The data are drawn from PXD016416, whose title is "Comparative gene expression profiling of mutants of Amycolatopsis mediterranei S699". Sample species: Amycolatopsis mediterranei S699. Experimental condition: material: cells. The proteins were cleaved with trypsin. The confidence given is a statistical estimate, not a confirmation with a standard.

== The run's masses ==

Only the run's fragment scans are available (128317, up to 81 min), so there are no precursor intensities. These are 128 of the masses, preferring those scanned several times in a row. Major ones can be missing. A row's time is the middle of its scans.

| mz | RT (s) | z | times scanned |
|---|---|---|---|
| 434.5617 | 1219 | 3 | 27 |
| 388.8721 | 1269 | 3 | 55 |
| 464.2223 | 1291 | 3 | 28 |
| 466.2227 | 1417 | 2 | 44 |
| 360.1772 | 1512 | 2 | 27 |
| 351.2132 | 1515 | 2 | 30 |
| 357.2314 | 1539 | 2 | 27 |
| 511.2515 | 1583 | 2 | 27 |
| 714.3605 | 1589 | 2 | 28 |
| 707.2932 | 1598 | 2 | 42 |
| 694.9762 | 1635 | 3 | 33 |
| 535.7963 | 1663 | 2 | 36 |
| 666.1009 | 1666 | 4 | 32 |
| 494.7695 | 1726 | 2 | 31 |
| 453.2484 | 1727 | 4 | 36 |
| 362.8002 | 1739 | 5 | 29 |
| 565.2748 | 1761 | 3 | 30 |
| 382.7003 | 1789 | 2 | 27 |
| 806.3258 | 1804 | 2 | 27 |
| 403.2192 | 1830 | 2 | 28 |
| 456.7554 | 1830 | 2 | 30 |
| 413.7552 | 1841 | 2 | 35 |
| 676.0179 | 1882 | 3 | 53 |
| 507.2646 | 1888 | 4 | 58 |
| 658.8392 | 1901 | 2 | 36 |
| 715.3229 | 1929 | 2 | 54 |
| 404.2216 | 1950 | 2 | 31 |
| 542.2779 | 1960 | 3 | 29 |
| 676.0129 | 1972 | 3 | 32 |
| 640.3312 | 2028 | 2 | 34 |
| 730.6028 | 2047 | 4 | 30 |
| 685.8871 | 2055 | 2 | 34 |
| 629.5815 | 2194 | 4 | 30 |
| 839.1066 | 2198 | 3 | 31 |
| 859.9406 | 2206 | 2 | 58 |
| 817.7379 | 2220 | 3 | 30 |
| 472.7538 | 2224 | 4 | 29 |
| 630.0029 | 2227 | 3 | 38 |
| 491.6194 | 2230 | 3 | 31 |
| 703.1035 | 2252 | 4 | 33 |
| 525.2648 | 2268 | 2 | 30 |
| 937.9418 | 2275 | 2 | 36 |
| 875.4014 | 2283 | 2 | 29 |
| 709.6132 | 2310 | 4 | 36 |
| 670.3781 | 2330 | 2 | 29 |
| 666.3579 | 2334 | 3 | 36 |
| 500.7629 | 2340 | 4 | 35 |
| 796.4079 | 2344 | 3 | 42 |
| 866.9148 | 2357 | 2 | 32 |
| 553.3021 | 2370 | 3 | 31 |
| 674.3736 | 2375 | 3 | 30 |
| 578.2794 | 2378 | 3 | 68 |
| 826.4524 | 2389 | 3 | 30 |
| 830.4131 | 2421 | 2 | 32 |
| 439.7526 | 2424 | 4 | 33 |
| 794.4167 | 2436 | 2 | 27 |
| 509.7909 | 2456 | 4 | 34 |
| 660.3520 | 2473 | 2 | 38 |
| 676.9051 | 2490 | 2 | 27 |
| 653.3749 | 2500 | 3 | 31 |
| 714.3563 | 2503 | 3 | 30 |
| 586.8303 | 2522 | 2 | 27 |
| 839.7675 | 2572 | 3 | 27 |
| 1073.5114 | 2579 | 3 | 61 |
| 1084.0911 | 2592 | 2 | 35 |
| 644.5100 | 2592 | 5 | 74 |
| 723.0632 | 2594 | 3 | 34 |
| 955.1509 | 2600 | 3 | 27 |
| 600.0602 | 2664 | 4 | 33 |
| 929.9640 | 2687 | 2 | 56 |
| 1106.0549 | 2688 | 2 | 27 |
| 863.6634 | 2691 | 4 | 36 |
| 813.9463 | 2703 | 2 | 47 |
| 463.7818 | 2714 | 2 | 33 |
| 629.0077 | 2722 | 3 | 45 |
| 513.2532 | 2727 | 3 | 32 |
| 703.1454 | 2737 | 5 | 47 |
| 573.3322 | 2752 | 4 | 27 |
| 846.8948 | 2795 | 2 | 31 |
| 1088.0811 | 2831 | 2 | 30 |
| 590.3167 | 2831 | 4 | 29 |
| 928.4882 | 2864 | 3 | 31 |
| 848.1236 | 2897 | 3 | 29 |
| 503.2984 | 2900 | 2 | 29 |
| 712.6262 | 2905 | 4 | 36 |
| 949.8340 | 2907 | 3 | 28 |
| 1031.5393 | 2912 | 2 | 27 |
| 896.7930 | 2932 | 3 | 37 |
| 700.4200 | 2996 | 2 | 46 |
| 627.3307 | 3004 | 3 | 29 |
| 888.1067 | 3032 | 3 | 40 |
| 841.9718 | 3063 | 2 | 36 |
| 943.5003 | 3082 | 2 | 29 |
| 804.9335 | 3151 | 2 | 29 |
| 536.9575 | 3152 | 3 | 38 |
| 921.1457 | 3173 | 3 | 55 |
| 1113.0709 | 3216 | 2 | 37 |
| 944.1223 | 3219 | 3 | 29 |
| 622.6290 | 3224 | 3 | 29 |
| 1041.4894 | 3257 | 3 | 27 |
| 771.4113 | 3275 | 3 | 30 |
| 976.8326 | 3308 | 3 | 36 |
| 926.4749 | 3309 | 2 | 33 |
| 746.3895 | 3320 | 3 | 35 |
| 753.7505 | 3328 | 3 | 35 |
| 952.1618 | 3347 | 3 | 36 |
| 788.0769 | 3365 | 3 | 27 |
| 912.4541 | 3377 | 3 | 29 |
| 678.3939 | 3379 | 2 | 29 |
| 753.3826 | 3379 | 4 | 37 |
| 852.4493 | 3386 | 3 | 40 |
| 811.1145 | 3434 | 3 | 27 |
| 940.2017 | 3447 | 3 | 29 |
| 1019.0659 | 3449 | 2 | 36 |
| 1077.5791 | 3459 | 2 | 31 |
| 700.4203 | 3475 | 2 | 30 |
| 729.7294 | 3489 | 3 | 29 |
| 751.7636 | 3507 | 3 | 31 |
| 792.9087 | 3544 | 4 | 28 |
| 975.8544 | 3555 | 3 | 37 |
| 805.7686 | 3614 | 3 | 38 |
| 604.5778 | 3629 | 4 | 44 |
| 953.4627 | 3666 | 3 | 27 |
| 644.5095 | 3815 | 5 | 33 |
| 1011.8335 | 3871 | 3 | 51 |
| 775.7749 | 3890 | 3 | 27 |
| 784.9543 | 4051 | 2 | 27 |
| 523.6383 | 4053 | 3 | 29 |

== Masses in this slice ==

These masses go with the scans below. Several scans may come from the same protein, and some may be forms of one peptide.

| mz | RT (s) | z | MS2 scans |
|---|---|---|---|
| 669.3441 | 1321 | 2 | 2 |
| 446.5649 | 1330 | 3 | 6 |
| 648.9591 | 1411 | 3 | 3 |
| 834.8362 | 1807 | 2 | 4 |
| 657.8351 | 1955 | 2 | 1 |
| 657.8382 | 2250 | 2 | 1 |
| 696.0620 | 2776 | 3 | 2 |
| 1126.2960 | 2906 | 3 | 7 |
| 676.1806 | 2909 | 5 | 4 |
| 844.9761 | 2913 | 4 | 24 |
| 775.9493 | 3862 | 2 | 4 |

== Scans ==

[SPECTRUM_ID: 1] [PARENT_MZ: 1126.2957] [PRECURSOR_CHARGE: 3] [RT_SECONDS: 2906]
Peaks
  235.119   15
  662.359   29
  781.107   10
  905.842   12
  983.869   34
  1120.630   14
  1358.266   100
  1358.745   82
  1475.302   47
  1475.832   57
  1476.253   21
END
Peptide: VGGTIPHPITGEEAAGVVLLRPASAGTGVIAGGPVR
Probability correct: 60%
Runners-up: none found
Protein: Small ribosomal subunit protein uS5 (rpsE, A0A9R0NRB9), if the peptide is right
Assigned peaks:
| m/z | ion |
|---|---|
| 1358.266 | y29++ |
| 662.359 | b7 |
| 1475.302 | b32++ |
| 1120.630 | precursor-NH3+++ |
| 235.119 | int PH |

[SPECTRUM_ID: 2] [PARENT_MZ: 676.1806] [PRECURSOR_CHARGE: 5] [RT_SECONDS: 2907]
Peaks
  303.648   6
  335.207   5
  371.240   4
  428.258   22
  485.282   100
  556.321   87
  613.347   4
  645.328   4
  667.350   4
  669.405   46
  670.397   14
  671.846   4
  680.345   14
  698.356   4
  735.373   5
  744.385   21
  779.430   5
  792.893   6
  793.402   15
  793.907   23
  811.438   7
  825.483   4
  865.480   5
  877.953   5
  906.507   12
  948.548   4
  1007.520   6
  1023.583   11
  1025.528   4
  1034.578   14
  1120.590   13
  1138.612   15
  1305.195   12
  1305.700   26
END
Peptide: VGGTIPHPITGEEAAGVVLLRPASAGTGVIAGGPVR
Probability correct: 90%
Runners-up: none found
Protein: Small ribosomal subunit protein uS5 (rpsE, A0A9R0NRB9)
Assigned peaks:
| m/z | ion |
|---|---|
| 371.240 | y3 |
| 485.282 | y5 |
| 556.321 | y6 |
| 669.405 | y7 |
| 335.207 | y7++ |
| 825.483 | y9 |
| 428.258 | b5 |
| 680.345 | b14++ |
| 744.385 | b16++ |
| 793.907 | b17++ |
| 1034.578 | b21++ |
| 1305.195 | b28++ |
| 735.373 | b16-H2O++ |
| 1305.700 | b28++ M+1 |

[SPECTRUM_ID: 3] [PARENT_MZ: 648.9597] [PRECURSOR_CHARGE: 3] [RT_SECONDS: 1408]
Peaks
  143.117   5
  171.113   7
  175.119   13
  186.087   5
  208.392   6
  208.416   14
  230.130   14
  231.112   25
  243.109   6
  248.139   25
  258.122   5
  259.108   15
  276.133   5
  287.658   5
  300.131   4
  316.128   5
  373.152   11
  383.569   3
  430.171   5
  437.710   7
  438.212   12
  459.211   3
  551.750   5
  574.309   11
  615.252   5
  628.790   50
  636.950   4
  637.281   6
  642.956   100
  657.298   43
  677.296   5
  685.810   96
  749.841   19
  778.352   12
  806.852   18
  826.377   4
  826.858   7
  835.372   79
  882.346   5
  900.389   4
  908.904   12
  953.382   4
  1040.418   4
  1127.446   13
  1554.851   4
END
Peptide: QFGGGQGGPGGQGGNDRNER
Probability correct: 99%
Runners-up: none found
Protein: Small ribosomal subunit protein uS5 (rpsE, A0A9R0NRB9)
Assigned peaks:
| m/z | ion |
|---|---|
| 175.119 | y1 |
| 574.309 | y4 |
| 287.658 | y4++ |
| 459.211 | y8++ |
| 551.750 | y10++ |
| 628.790 | y12++ |
| 657.298 | y13++ |
| 685.810 | y14++ |
| 749.841 | y15++ |
| 778.352 | y16++ |
| 806.852 | y17++ |
| 835.372 | y18++ |
| 908.904 | y19++ |
| 276.133 | b2 |
| 900.389 | b11 |
| 677.296 | y14-NH3++ |
| 826.377 | y18-H2O++ |
| 826.858 | y18-NH3++ |
| 258.122 | b2-H2O |
| 259.108 | b2-NH3 |
| 316.128 | b3-NH3 |
| 373.152 | b4-NH3 |
| 430.171 | b5-NH3 |
| 615.252 | b7-NH3 |
| 248.139 | a2 |
| 642.956 | precursor-H2O+++ |
| 186.087 | int GQ |
| 243.109 | int GGQ |
| 300.131 | int GGGQ |

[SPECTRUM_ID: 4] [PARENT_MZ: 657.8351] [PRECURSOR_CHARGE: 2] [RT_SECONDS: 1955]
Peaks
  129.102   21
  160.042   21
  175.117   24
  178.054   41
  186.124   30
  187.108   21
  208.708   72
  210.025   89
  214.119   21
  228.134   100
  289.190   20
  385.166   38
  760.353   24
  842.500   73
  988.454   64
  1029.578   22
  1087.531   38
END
Peptide: VQVEVDDAAAAAR
Probability correct: 90%
Runners-up: none found
Protein: Hydrophobic/amphiphilic exporter-1 (Mainly G-bacteria), HAE1 family protein (RAM_13105, A0A9R0U7Y6)
Assigned peaks:
| m/z | ion |
|---|---|
| 175.117 | y1 |
| 760.353 | y8 |
| 988.454 | y10 |
| 1087.531 | y11 |
| 228.134 | b2 |
| 214.119 | int AAA |

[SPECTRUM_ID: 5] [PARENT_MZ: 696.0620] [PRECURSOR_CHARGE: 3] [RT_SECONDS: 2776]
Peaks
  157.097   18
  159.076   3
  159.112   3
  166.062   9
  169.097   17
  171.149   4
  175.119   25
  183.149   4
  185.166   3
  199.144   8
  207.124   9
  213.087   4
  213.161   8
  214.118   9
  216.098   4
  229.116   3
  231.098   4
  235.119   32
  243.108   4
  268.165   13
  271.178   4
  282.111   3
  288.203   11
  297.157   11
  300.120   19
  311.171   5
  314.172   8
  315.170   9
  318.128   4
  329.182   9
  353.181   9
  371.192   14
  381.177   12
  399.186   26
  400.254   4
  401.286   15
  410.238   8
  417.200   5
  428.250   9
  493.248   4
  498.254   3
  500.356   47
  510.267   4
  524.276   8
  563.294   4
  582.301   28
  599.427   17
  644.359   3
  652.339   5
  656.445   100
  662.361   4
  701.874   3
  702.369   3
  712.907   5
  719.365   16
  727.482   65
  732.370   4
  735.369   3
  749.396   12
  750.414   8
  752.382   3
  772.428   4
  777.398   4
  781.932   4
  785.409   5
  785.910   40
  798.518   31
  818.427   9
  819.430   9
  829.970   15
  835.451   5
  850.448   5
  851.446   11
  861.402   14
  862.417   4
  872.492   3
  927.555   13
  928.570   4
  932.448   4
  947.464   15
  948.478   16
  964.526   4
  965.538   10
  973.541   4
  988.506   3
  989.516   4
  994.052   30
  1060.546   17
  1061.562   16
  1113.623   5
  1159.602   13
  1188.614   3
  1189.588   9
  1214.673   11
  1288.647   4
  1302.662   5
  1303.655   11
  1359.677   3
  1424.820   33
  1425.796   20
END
Peptide: VGGTIPHPITGEEAAGVVLLR
Probability correct: 99%
Runners-up: none found
Protein: Small ribosomal subunit protein uS5 (rpsE, A0A9R0NRB9)
Assigned peaks:
| m/z | ion |
|---|---|
| 175.119 | y1 |
| 288.203 | y2 |
| 401.286 | y3 |
| 500.356 | y4 |
| 599.427 | y5 |
| 656.445 | y6 |
| 727.482 | y7 |
| 798.518 | y8 |
| 927.555 | y9 |
| 1113.623 | y11 |
| 1214.673 | y12 |
| 1424.820 | y14 |
| 712.907 | y14++ |
| 829.970 | y16++ |
| 965.538 | y19++ |
| 994.052 | y20++ |
| 157.097 | b2 |
| 214.118 | b3 |
| 315.170 | b4 |
| 428.250 | b5 |
| 662.361 | b7 |
| 872.492 | b9 |
| 973.541 | b10 |
| 1159.602 | b12 |
| 1288.647 | b13 |
| 1359.677 | b14 |
| 271.178 | y2-NH3 |
| 772.428 | y15-H2O++ |
| 297.157 | b4-H2O |
| 410.238 | b5-H2O |
| 644.359 | b7-H2O |
| 735.369 | b16-H2O++ |
| 400.254 | a5 |
| 159.076 | int GT |
| 171.149 | int VV-CO |
| 185.166 | int VL-CO |
| 199.144 | int VV |
| 207.124 | int PH-CO |
| 213.161 | int VL |
| 216.098 | int GGT |
| 235.119 | int PH |
| 329.182 | int GGTI |
| 498.254 | int PITGE |

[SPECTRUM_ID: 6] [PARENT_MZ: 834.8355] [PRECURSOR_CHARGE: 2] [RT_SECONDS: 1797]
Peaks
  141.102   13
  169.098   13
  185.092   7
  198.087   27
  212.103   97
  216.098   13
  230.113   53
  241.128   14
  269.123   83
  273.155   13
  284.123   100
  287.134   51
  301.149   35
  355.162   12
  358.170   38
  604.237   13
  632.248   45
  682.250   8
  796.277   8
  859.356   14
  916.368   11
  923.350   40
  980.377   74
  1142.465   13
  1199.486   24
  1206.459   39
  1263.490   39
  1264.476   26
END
Peptide: unassigned

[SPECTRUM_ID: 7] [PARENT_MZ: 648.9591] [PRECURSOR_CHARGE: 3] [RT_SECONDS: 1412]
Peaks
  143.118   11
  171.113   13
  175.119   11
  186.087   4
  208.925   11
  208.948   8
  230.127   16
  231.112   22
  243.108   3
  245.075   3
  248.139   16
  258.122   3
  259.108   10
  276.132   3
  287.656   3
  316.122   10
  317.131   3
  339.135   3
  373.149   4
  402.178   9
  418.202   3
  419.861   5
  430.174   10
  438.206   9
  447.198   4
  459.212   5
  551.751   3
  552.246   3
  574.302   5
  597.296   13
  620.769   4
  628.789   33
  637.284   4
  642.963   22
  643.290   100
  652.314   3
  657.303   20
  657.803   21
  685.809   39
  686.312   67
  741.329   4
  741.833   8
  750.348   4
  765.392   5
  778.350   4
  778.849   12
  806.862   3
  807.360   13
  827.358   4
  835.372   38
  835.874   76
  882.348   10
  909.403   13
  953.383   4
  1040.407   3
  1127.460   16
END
The same precursor as scan 3 and at about the same time. Recurring here: scan 3's y8++, y10++, y12++, y13++, y14++, y16++, y17++ and y18++.
Peptide: QFGGGQGGPGGQGGNDRNER
Probability correct: 99%
Runners-up: none found
Protein: Small ribosomal subunit protein uS5 (rpsE, A0A9R0NRB9)
Assigned peaks:
| m/z | ion |
|---|---|
| 175.119 | y1 |
| 418.202 | y3 |
| 574.302 | y4 |
| 287.656 | y4++ |
| 459.212 | y8++ |
| 551.751 | y10++ |
| 628.789 | y12++ |
| 657.303 | y13++ |
| 685.809 | y14++ |
| 778.350 | y16++ |
| 806.862 | y17++ |
| 835.372 | y18++ |
| 276.132 | b2 |
| 447.198 | b5 |
| 741.329 | y15-NH3++ |
| 258.122 | b2-H2O |
| 259.108 | b2-NH3 |
| 373.149 | b4-NH3 |
| 430.174 | b5-NH3 |
| 248.139 | a2 |
| 643.290 | precursor-NH3+++ |
| 186.087 | int GQ |
| 243.108 | int GGQ |
| 657.803 | y13++ M+1 |

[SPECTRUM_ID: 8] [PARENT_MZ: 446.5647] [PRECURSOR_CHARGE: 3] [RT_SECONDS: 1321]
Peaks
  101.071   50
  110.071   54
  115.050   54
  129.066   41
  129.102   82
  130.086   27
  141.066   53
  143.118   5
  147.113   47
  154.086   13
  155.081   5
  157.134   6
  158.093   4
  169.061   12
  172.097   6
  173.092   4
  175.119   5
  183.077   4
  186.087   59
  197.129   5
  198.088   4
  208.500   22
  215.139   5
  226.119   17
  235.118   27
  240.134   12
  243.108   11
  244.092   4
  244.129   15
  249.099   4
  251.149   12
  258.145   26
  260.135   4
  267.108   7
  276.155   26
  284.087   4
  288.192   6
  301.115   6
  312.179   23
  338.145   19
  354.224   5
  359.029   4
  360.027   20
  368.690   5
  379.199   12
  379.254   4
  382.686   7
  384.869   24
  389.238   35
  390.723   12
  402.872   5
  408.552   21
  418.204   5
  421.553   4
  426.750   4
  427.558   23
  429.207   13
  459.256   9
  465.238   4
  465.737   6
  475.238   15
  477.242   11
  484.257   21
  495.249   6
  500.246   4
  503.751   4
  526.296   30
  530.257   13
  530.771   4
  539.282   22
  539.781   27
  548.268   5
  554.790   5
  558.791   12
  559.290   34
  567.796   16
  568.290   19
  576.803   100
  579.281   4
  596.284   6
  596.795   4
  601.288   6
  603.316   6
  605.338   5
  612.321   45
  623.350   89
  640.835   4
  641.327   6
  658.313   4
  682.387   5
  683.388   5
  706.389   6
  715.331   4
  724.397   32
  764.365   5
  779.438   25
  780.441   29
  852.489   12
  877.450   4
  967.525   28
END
Peptide: GGAGQDKTPHLEK
Probability correct: 99%
Runners-up: none found
Protein: Small ribosomal subunit protein uS5 (rpsE, A0A9R0NRB9)
Assigned peaks:
| m/z | ion |
|---|---|
| 147.113 | y1 |
| 276.155 | y2 |
| 389.238 | y3 |
| 526.296 | y4 |
| 623.350 | y5 |
| 312.179 | y5++ |
| 724.397 | y6 |
| 852.489 | y7 |
| 426.750 | y7++ |
| 967.525 | y8 |
| 576.803 | y10++ |
| 384.869 | y10+++ |
| 612.321 | y11++ |
| 408.552 | y11+++ |
| 640.835 | y12++ |
| 427.558 | y12+++ |
| 115.050 | b2 |
| 186.087 | b3 |
| 243.108 | b4 |
| 715.331 | b8 |
| 596.284 | b12++ |
| 129.102 | y1-H2O |
| 130.086 | y1-NH3 |
| 258.145 | y2-H2O |
| 605.338 | y5-H2O |
| 706.389 | y6-H2O |
| 539.282 | y9-H2O++ |
| 539.781 | y9-NH3++ |
| 567.796 | y10-H2O++ |
| 568.290 | y10-NH3++ |
| 603.316 | y11-H2O++ |
| 158.093 | a3 |
| 129.066 | int GA |
| 235.118 | int PH |
| 244.092 | int QD |
| 244.129 | int DK |
| 251.149 | int HL |
| 301.115 | int GQD |
| 429.207 | int GQDK |
| 477.242 | int PHLE |
| 101.071 | immonium Q |
| 110.071 | immonium H |

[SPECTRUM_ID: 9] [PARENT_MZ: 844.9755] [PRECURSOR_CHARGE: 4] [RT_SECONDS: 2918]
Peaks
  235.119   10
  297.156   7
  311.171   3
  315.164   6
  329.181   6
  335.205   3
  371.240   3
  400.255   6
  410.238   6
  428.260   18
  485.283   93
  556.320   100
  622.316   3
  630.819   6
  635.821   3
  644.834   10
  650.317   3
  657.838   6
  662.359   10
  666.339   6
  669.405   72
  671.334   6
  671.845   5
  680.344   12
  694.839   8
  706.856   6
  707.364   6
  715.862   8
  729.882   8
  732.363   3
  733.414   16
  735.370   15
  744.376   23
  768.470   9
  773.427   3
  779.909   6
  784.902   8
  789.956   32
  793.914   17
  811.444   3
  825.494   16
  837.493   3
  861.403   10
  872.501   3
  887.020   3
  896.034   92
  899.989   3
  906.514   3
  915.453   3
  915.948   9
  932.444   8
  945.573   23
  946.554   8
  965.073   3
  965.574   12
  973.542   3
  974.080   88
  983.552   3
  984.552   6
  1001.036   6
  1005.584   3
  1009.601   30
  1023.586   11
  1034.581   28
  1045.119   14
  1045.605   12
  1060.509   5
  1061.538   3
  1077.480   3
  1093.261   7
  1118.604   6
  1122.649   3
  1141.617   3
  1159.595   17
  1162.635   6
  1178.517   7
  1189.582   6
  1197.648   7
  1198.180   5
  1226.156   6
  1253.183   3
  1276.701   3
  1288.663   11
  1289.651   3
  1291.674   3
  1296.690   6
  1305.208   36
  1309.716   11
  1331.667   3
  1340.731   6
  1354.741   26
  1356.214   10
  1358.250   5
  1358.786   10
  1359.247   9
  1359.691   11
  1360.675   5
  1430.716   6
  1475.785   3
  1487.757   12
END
The same neutral mass as scan 2, at another charge and at about the same time. Recurring here: that scan's b21++, b28++, y3, y5, y6, y7, y7++ and y9.
Peptide: VGGTIPHPITGEEAAGVVLLRPASAGTGVIAGGPVR
Probability correct: 99%
Runners-up: none found
Protein: Small ribosomal subunit protein uS5 (rpsE, A0A9R0NRB9)
Assigned peaks:
| m/z | ion |
|---|---|
| 371.240 | y3 |
| 428.260 | y4 |
| 485.283 | y5 |
| 556.320 | y6 |
| 669.405 | y7 |
| 335.205 | y7++ |
| 768.470 | y8 |
| 825.494 | y9 |
| 983.552 | y11 |
| 1141.617 | y13 |
| 1309.716 | y15 |
| 733.414 | y16++ |
| 789.956 | y17++ |
| 896.034 | y19++ |
| 945.573 | y20++ |
| 974.080 | y21++ |
| 1009.601 | y22++ |
| 1045.119 | y23++ |
| 1253.183 | y27++ |
| 1358.250 | y29++ |
| 1093.261 | y35+++ |
| 315.164 | b4 |
| 662.359 | b7 |
| 872.501 | b9 |
| 973.542 | b10 |
| 1159.595 | b12 |
| 1288.663 | b13 |
| 644.834 | b13++ |
| 1359.691 | b14 |
| 680.344 | b14++ |
| 1430.716 | b15 |
| 715.862 | b15++ |
| 1487.757 | b16 |
| 744.376 | b16++ |
| 793.914 | b17++ |
| 899.989 | b19++ |
| 1034.581 | b21++ |
| 1118.604 | b23++ |
| 1197.648 | b25++ |
| 1226.156 | b26++ |
| 1276.701 | b27++ |
| 1305.208 | b28++ |
| 1354.741 | b29++ |
| 837.493 | y18-H2O++ |
| 887.020 | y19-H2O++ |
| 965.073 | y21-H2O++ |
| 965.574 | y21-NH3++ |
| 297.156 | b4-H2O |
| 410.238 | b5-H2O |
| 635.821 | b13-H2O++ |
| 671.334 | b14-H2O++ |
| 706.856 | b15-H2O++ |
| 735.370 | b16-H2O++ |
| 784.902 | b17-H2O++ |
| 1296.690 | b28-NH3++ |
| 235.119 | int PH |
| 311.171 | int GGPV |
| 329.181 | int GGTI |
| 707.364 | b15-H2O++ M+1 |

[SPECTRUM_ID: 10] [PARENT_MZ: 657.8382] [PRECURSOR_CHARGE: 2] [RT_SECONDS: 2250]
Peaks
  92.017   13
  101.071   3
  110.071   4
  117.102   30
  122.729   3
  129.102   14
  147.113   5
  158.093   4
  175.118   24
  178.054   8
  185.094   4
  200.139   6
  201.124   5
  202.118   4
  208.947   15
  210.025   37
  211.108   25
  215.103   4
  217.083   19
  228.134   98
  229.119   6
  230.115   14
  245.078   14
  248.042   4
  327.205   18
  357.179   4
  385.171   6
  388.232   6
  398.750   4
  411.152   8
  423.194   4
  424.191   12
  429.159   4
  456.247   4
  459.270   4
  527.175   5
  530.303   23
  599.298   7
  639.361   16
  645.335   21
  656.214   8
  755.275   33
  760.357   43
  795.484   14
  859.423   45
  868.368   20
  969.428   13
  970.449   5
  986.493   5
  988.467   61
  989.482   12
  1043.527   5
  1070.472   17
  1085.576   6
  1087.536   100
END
The same precursor as scan 4, but 5 min later. The peaks in common include that scan's b2, y1, y8, y10 and y11.
Peptide: VQVEVDDAAAAAR
Probability correct: 99%
Runners-up: none found
Protein: Hydrophobic/amphiphilic exporter-1 (Mainly G-bacteria), HAE1 family protein (RAM_13105, A0A9R0U7Y6)
Assigned peaks:
| m/z | ion |
|---|---|
| 175.118 | y1 |
| 388.232 | y4 |
| 459.270 | y5 |
| 530.303 | y6 |
| 645.335 | y7 |
| 760.357 | y8 |
| 859.423 | y9 |
| 988.467 | y10 |
| 1087.536 | y11 |
| 228.134 | b2 |
| 327.205 | b3 |
| 456.247 | b4 |
| 158.093 | y1-NH3 |
| 970.449 | y10-H2O |
| 599.298 | y12-H2O++ |
| 211.108 | b2-NH3 |
| 200.139 | a2 |
| 201.124 | int VE-CO |
| 215.103 | int VD |
| 229.119 | int VE |
| 357.179 | int QVE |
| 101.071 | immonium Q |

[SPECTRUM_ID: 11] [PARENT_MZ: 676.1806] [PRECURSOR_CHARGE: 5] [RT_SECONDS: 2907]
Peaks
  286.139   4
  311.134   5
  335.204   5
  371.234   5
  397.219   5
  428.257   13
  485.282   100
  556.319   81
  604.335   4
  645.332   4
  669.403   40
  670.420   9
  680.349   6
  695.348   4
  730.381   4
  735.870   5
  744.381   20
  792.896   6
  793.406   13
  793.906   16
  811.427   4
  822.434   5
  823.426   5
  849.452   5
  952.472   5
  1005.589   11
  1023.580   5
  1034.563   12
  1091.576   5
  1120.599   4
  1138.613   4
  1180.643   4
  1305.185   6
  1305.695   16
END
Same precursor as scan 2 and at about the same time. Shared peaks include that scan's b17++, b21++, b28++, y3, y5, y6, y7 and y7++.
Peptide: VGGTIPHPITGEEAAGVVLLRPASAGTGVIAGGPVR
Probability correct: 90%
Runners-up: none found
Protein: Small ribosomal subunit protein uS5 (rpsE, A0A9R0NRB9)
Assigned peaks:
| m/z | ion |
|---|---|
| 371.234 | y3 |
| 485.282 | y5 |
| 556.319 | y6 |
| 669.403 | y7 |
| 335.204 | y7++ |
| 428.257 | b5 |
| 680.349 | b14++ |
| 744.381 | b16++ |
| 793.906 | b17++ |
| 1034.563 | b21++ |
| 1305.185 | b28++ |
| 1305.695 | b28++ M+1 |

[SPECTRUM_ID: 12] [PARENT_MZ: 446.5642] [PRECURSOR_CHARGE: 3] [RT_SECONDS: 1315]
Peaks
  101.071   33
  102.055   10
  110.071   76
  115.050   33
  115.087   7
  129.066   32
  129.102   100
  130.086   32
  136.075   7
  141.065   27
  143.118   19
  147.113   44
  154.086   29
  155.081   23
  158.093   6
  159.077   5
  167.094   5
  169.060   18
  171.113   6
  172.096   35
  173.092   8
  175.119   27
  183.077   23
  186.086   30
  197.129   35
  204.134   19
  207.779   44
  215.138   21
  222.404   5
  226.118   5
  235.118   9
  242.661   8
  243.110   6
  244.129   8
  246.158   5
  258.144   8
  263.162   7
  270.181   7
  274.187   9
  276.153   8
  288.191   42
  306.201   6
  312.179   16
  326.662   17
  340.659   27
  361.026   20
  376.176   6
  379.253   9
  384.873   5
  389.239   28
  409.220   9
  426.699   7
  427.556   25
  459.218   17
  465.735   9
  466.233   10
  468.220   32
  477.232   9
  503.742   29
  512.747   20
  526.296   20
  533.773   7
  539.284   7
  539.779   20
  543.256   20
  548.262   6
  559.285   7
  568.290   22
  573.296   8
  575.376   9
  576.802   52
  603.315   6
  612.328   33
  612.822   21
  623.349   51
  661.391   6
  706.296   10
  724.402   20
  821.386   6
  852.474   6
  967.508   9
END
Same precursor as scan 8 and at about the same time. The peaks in common include that scan's y5, y5++, y6, y8, y10++, y10+++, y11++ and y12+++.
Peptide: GGAGQDKTPHLEK
Probability correct: 99%
Runners-up: none found
Protein: Small ribosomal subunit protein uS5 (rpsE, A0A9R0NRB9)
Assigned peaks:
| m/z | ion |
|---|---|
| 147.113 | y1 |
| 276.153 | y2 |
| 389.239 | y3 |
| 526.296 | y4 |
| 623.349 | y5 |
| 312.179 | y5++ |
| 724.402 | y6 |
| 967.508 | y8 |
| 576.802 | y10++ |
| 384.873 | y10+++ |
| 612.328 | y11++ |
| 427.556 | y12+++ |
| 115.050 | b2 |
| 186.086 | b3 |
| 243.110 | b4 |
| 129.102 | y1-H2O |
| 130.086 | y1-NH3 |
| 258.144 | y2-H2O |
| 539.284 | y9-H2O++ |
| 539.779 | y9-NH3++ |
| 568.290 | y10-NH3++ |
| 603.315 | y11-H2O++ |
| 158.093 | a3 |
| 101.071 | immonium Q |
| 102.055 | immonium E |
| 110.071 | immonium H |

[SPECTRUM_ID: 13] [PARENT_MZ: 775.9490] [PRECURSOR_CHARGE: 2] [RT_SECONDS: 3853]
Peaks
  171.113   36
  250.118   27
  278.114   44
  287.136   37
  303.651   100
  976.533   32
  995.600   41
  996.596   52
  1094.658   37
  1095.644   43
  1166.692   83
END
Peptide: no confident match

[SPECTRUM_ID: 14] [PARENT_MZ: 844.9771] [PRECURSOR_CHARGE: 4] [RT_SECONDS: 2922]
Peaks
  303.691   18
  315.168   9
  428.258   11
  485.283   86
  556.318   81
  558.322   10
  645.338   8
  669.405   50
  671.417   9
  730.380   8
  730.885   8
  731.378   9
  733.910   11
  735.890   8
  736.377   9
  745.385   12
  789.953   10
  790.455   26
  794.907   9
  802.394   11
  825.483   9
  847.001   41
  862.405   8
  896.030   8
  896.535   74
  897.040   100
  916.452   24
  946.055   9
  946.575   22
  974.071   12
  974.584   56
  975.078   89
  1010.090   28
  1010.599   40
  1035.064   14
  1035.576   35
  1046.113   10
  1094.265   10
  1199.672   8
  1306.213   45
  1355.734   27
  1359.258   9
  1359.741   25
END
The same precursor as scan 9 and at about the same time. Shared peaks include scan 9's b4, y5, y6, y7, y9, y17++, y19++ and y21++.
Peptide: VGGTIPHPITGEEAAGVVLLRPASAGTGVIAGGPVR
Probability correct: 90%
Runners-up: none found
Protein: Small ribosomal subunit protein uS5 (rpsE, A0A9R0NRB9)
Assigned peaks:
| m/z | ion |
|---|---|
| 485.283 | y5 |
| 556.318 | y6 |
| 669.405 | y7 |
| 825.483 | y9 |
| 789.953 | y17++ |
| 896.030 | y19++ |
| 974.071 | y21++ |
| 315.168 | b4 |
| 428.258 | b5 |

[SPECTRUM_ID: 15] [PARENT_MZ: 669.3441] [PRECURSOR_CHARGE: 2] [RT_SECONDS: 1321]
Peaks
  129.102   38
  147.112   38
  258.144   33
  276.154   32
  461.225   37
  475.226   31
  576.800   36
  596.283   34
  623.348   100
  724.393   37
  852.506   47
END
Same neutral mass as scan 8, in a different charge state and at about the same time. The peaks in common include scan 8's b12++, y1, y2, y5, y6 and y10++.
Peptide: GGAGQDKTPHLEK
Probability correct: 99%
Runners-up: none found
Protein: Small ribosomal subunit protein uS5 (rpsE, A0A9R0NRB9)
Assigned peaks:
| m/z | ion |
|---|---|
| 147.112 | y1 |
| 276.154 | y2 |
| 623.348 | y5 |
| 724.393 | y6 |
| 576.800 | y10++ |
| 475.226 | b10++ |
| 596.283 | b12++ |
| 129.102 | y1-H2O |
| 258.144 | y2-H2O |

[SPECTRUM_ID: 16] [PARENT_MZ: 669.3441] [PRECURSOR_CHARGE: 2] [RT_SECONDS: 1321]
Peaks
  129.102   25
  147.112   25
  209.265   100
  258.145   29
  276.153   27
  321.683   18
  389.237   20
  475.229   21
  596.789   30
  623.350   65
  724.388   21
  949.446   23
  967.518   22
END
The same precursor as scan 15 and at about the same time. Recurring here: that scan's b10++, y1, y2, y5 and y6.
Peptide: GGAGQDKTPHLEK
Probability correct: 99%
Runners-up: none found
Protein: Small ribosomal subunit protein uS5 (rpsE, A0A9R0NRB9)
Assigned peaks:
| m/z | ion |
|---|---|
| 147.112 | y1 |
| 276.153 | y2 |
| 389.237 | y3 |
| 623.350 | y5 |
| 724.388 | y6 |
| 967.518 | y8 |
| 949.446 | b10 |
| 475.229 | b10++ |
| 129.102 | y1-H2O |
| 258.145 | y2-H2O |

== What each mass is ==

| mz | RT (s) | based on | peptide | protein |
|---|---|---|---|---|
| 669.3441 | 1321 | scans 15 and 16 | GGAGQDKTPHLEK | rpsE |
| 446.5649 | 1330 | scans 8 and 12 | GGAGQDKTPHLEK | rpsE |
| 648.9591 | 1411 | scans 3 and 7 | QFGGGQGGPGGQGGNDRNER | rpsE |
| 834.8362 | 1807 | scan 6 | not assigned | - |
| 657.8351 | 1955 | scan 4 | VQVEVDDAAAAAR | Hydrophobic/amphiphilic exporter-1 (Mainly G-bacteria), HAE1 family protein (A0A9R0U7Y6) |
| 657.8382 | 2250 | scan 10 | VQVEVDDAAAAAR | Hydrophobic/amphiphilic exporter-1 (Mainly G-bacteria), HAE1 family protein (A0A9R0U7Y6) |
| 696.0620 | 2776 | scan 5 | VGGTIPHPITGEEAAGVVLLR | rpsE |
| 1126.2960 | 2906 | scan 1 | VGGTIPHPITGEEAAGVVLLRPASAGTGVIAGGPVR (uncertain) | rpsE, if the peptide is right |
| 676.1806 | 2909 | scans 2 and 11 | VGGTIPHPITGEEAAGVVLLRPASAGTGVIAGGPVR | rpsE |
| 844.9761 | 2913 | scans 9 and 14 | VGGTIPHPITGEEAAGVVLLRPASAGTGVIAGGPVR | rpsE |
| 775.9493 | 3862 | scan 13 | not assigned | - |

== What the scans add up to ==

- Scans 2, 3, 5, 7, 8, 9, 11, 12, 14, 15 and 16: 4 peptides of Small ribosomal subunit protein uS5 (rpsE, A0A9R0NRB9). These scans cover residues 7-26, 39-51 and 114-149 of its 215 residues. Scan 1 may belong here too.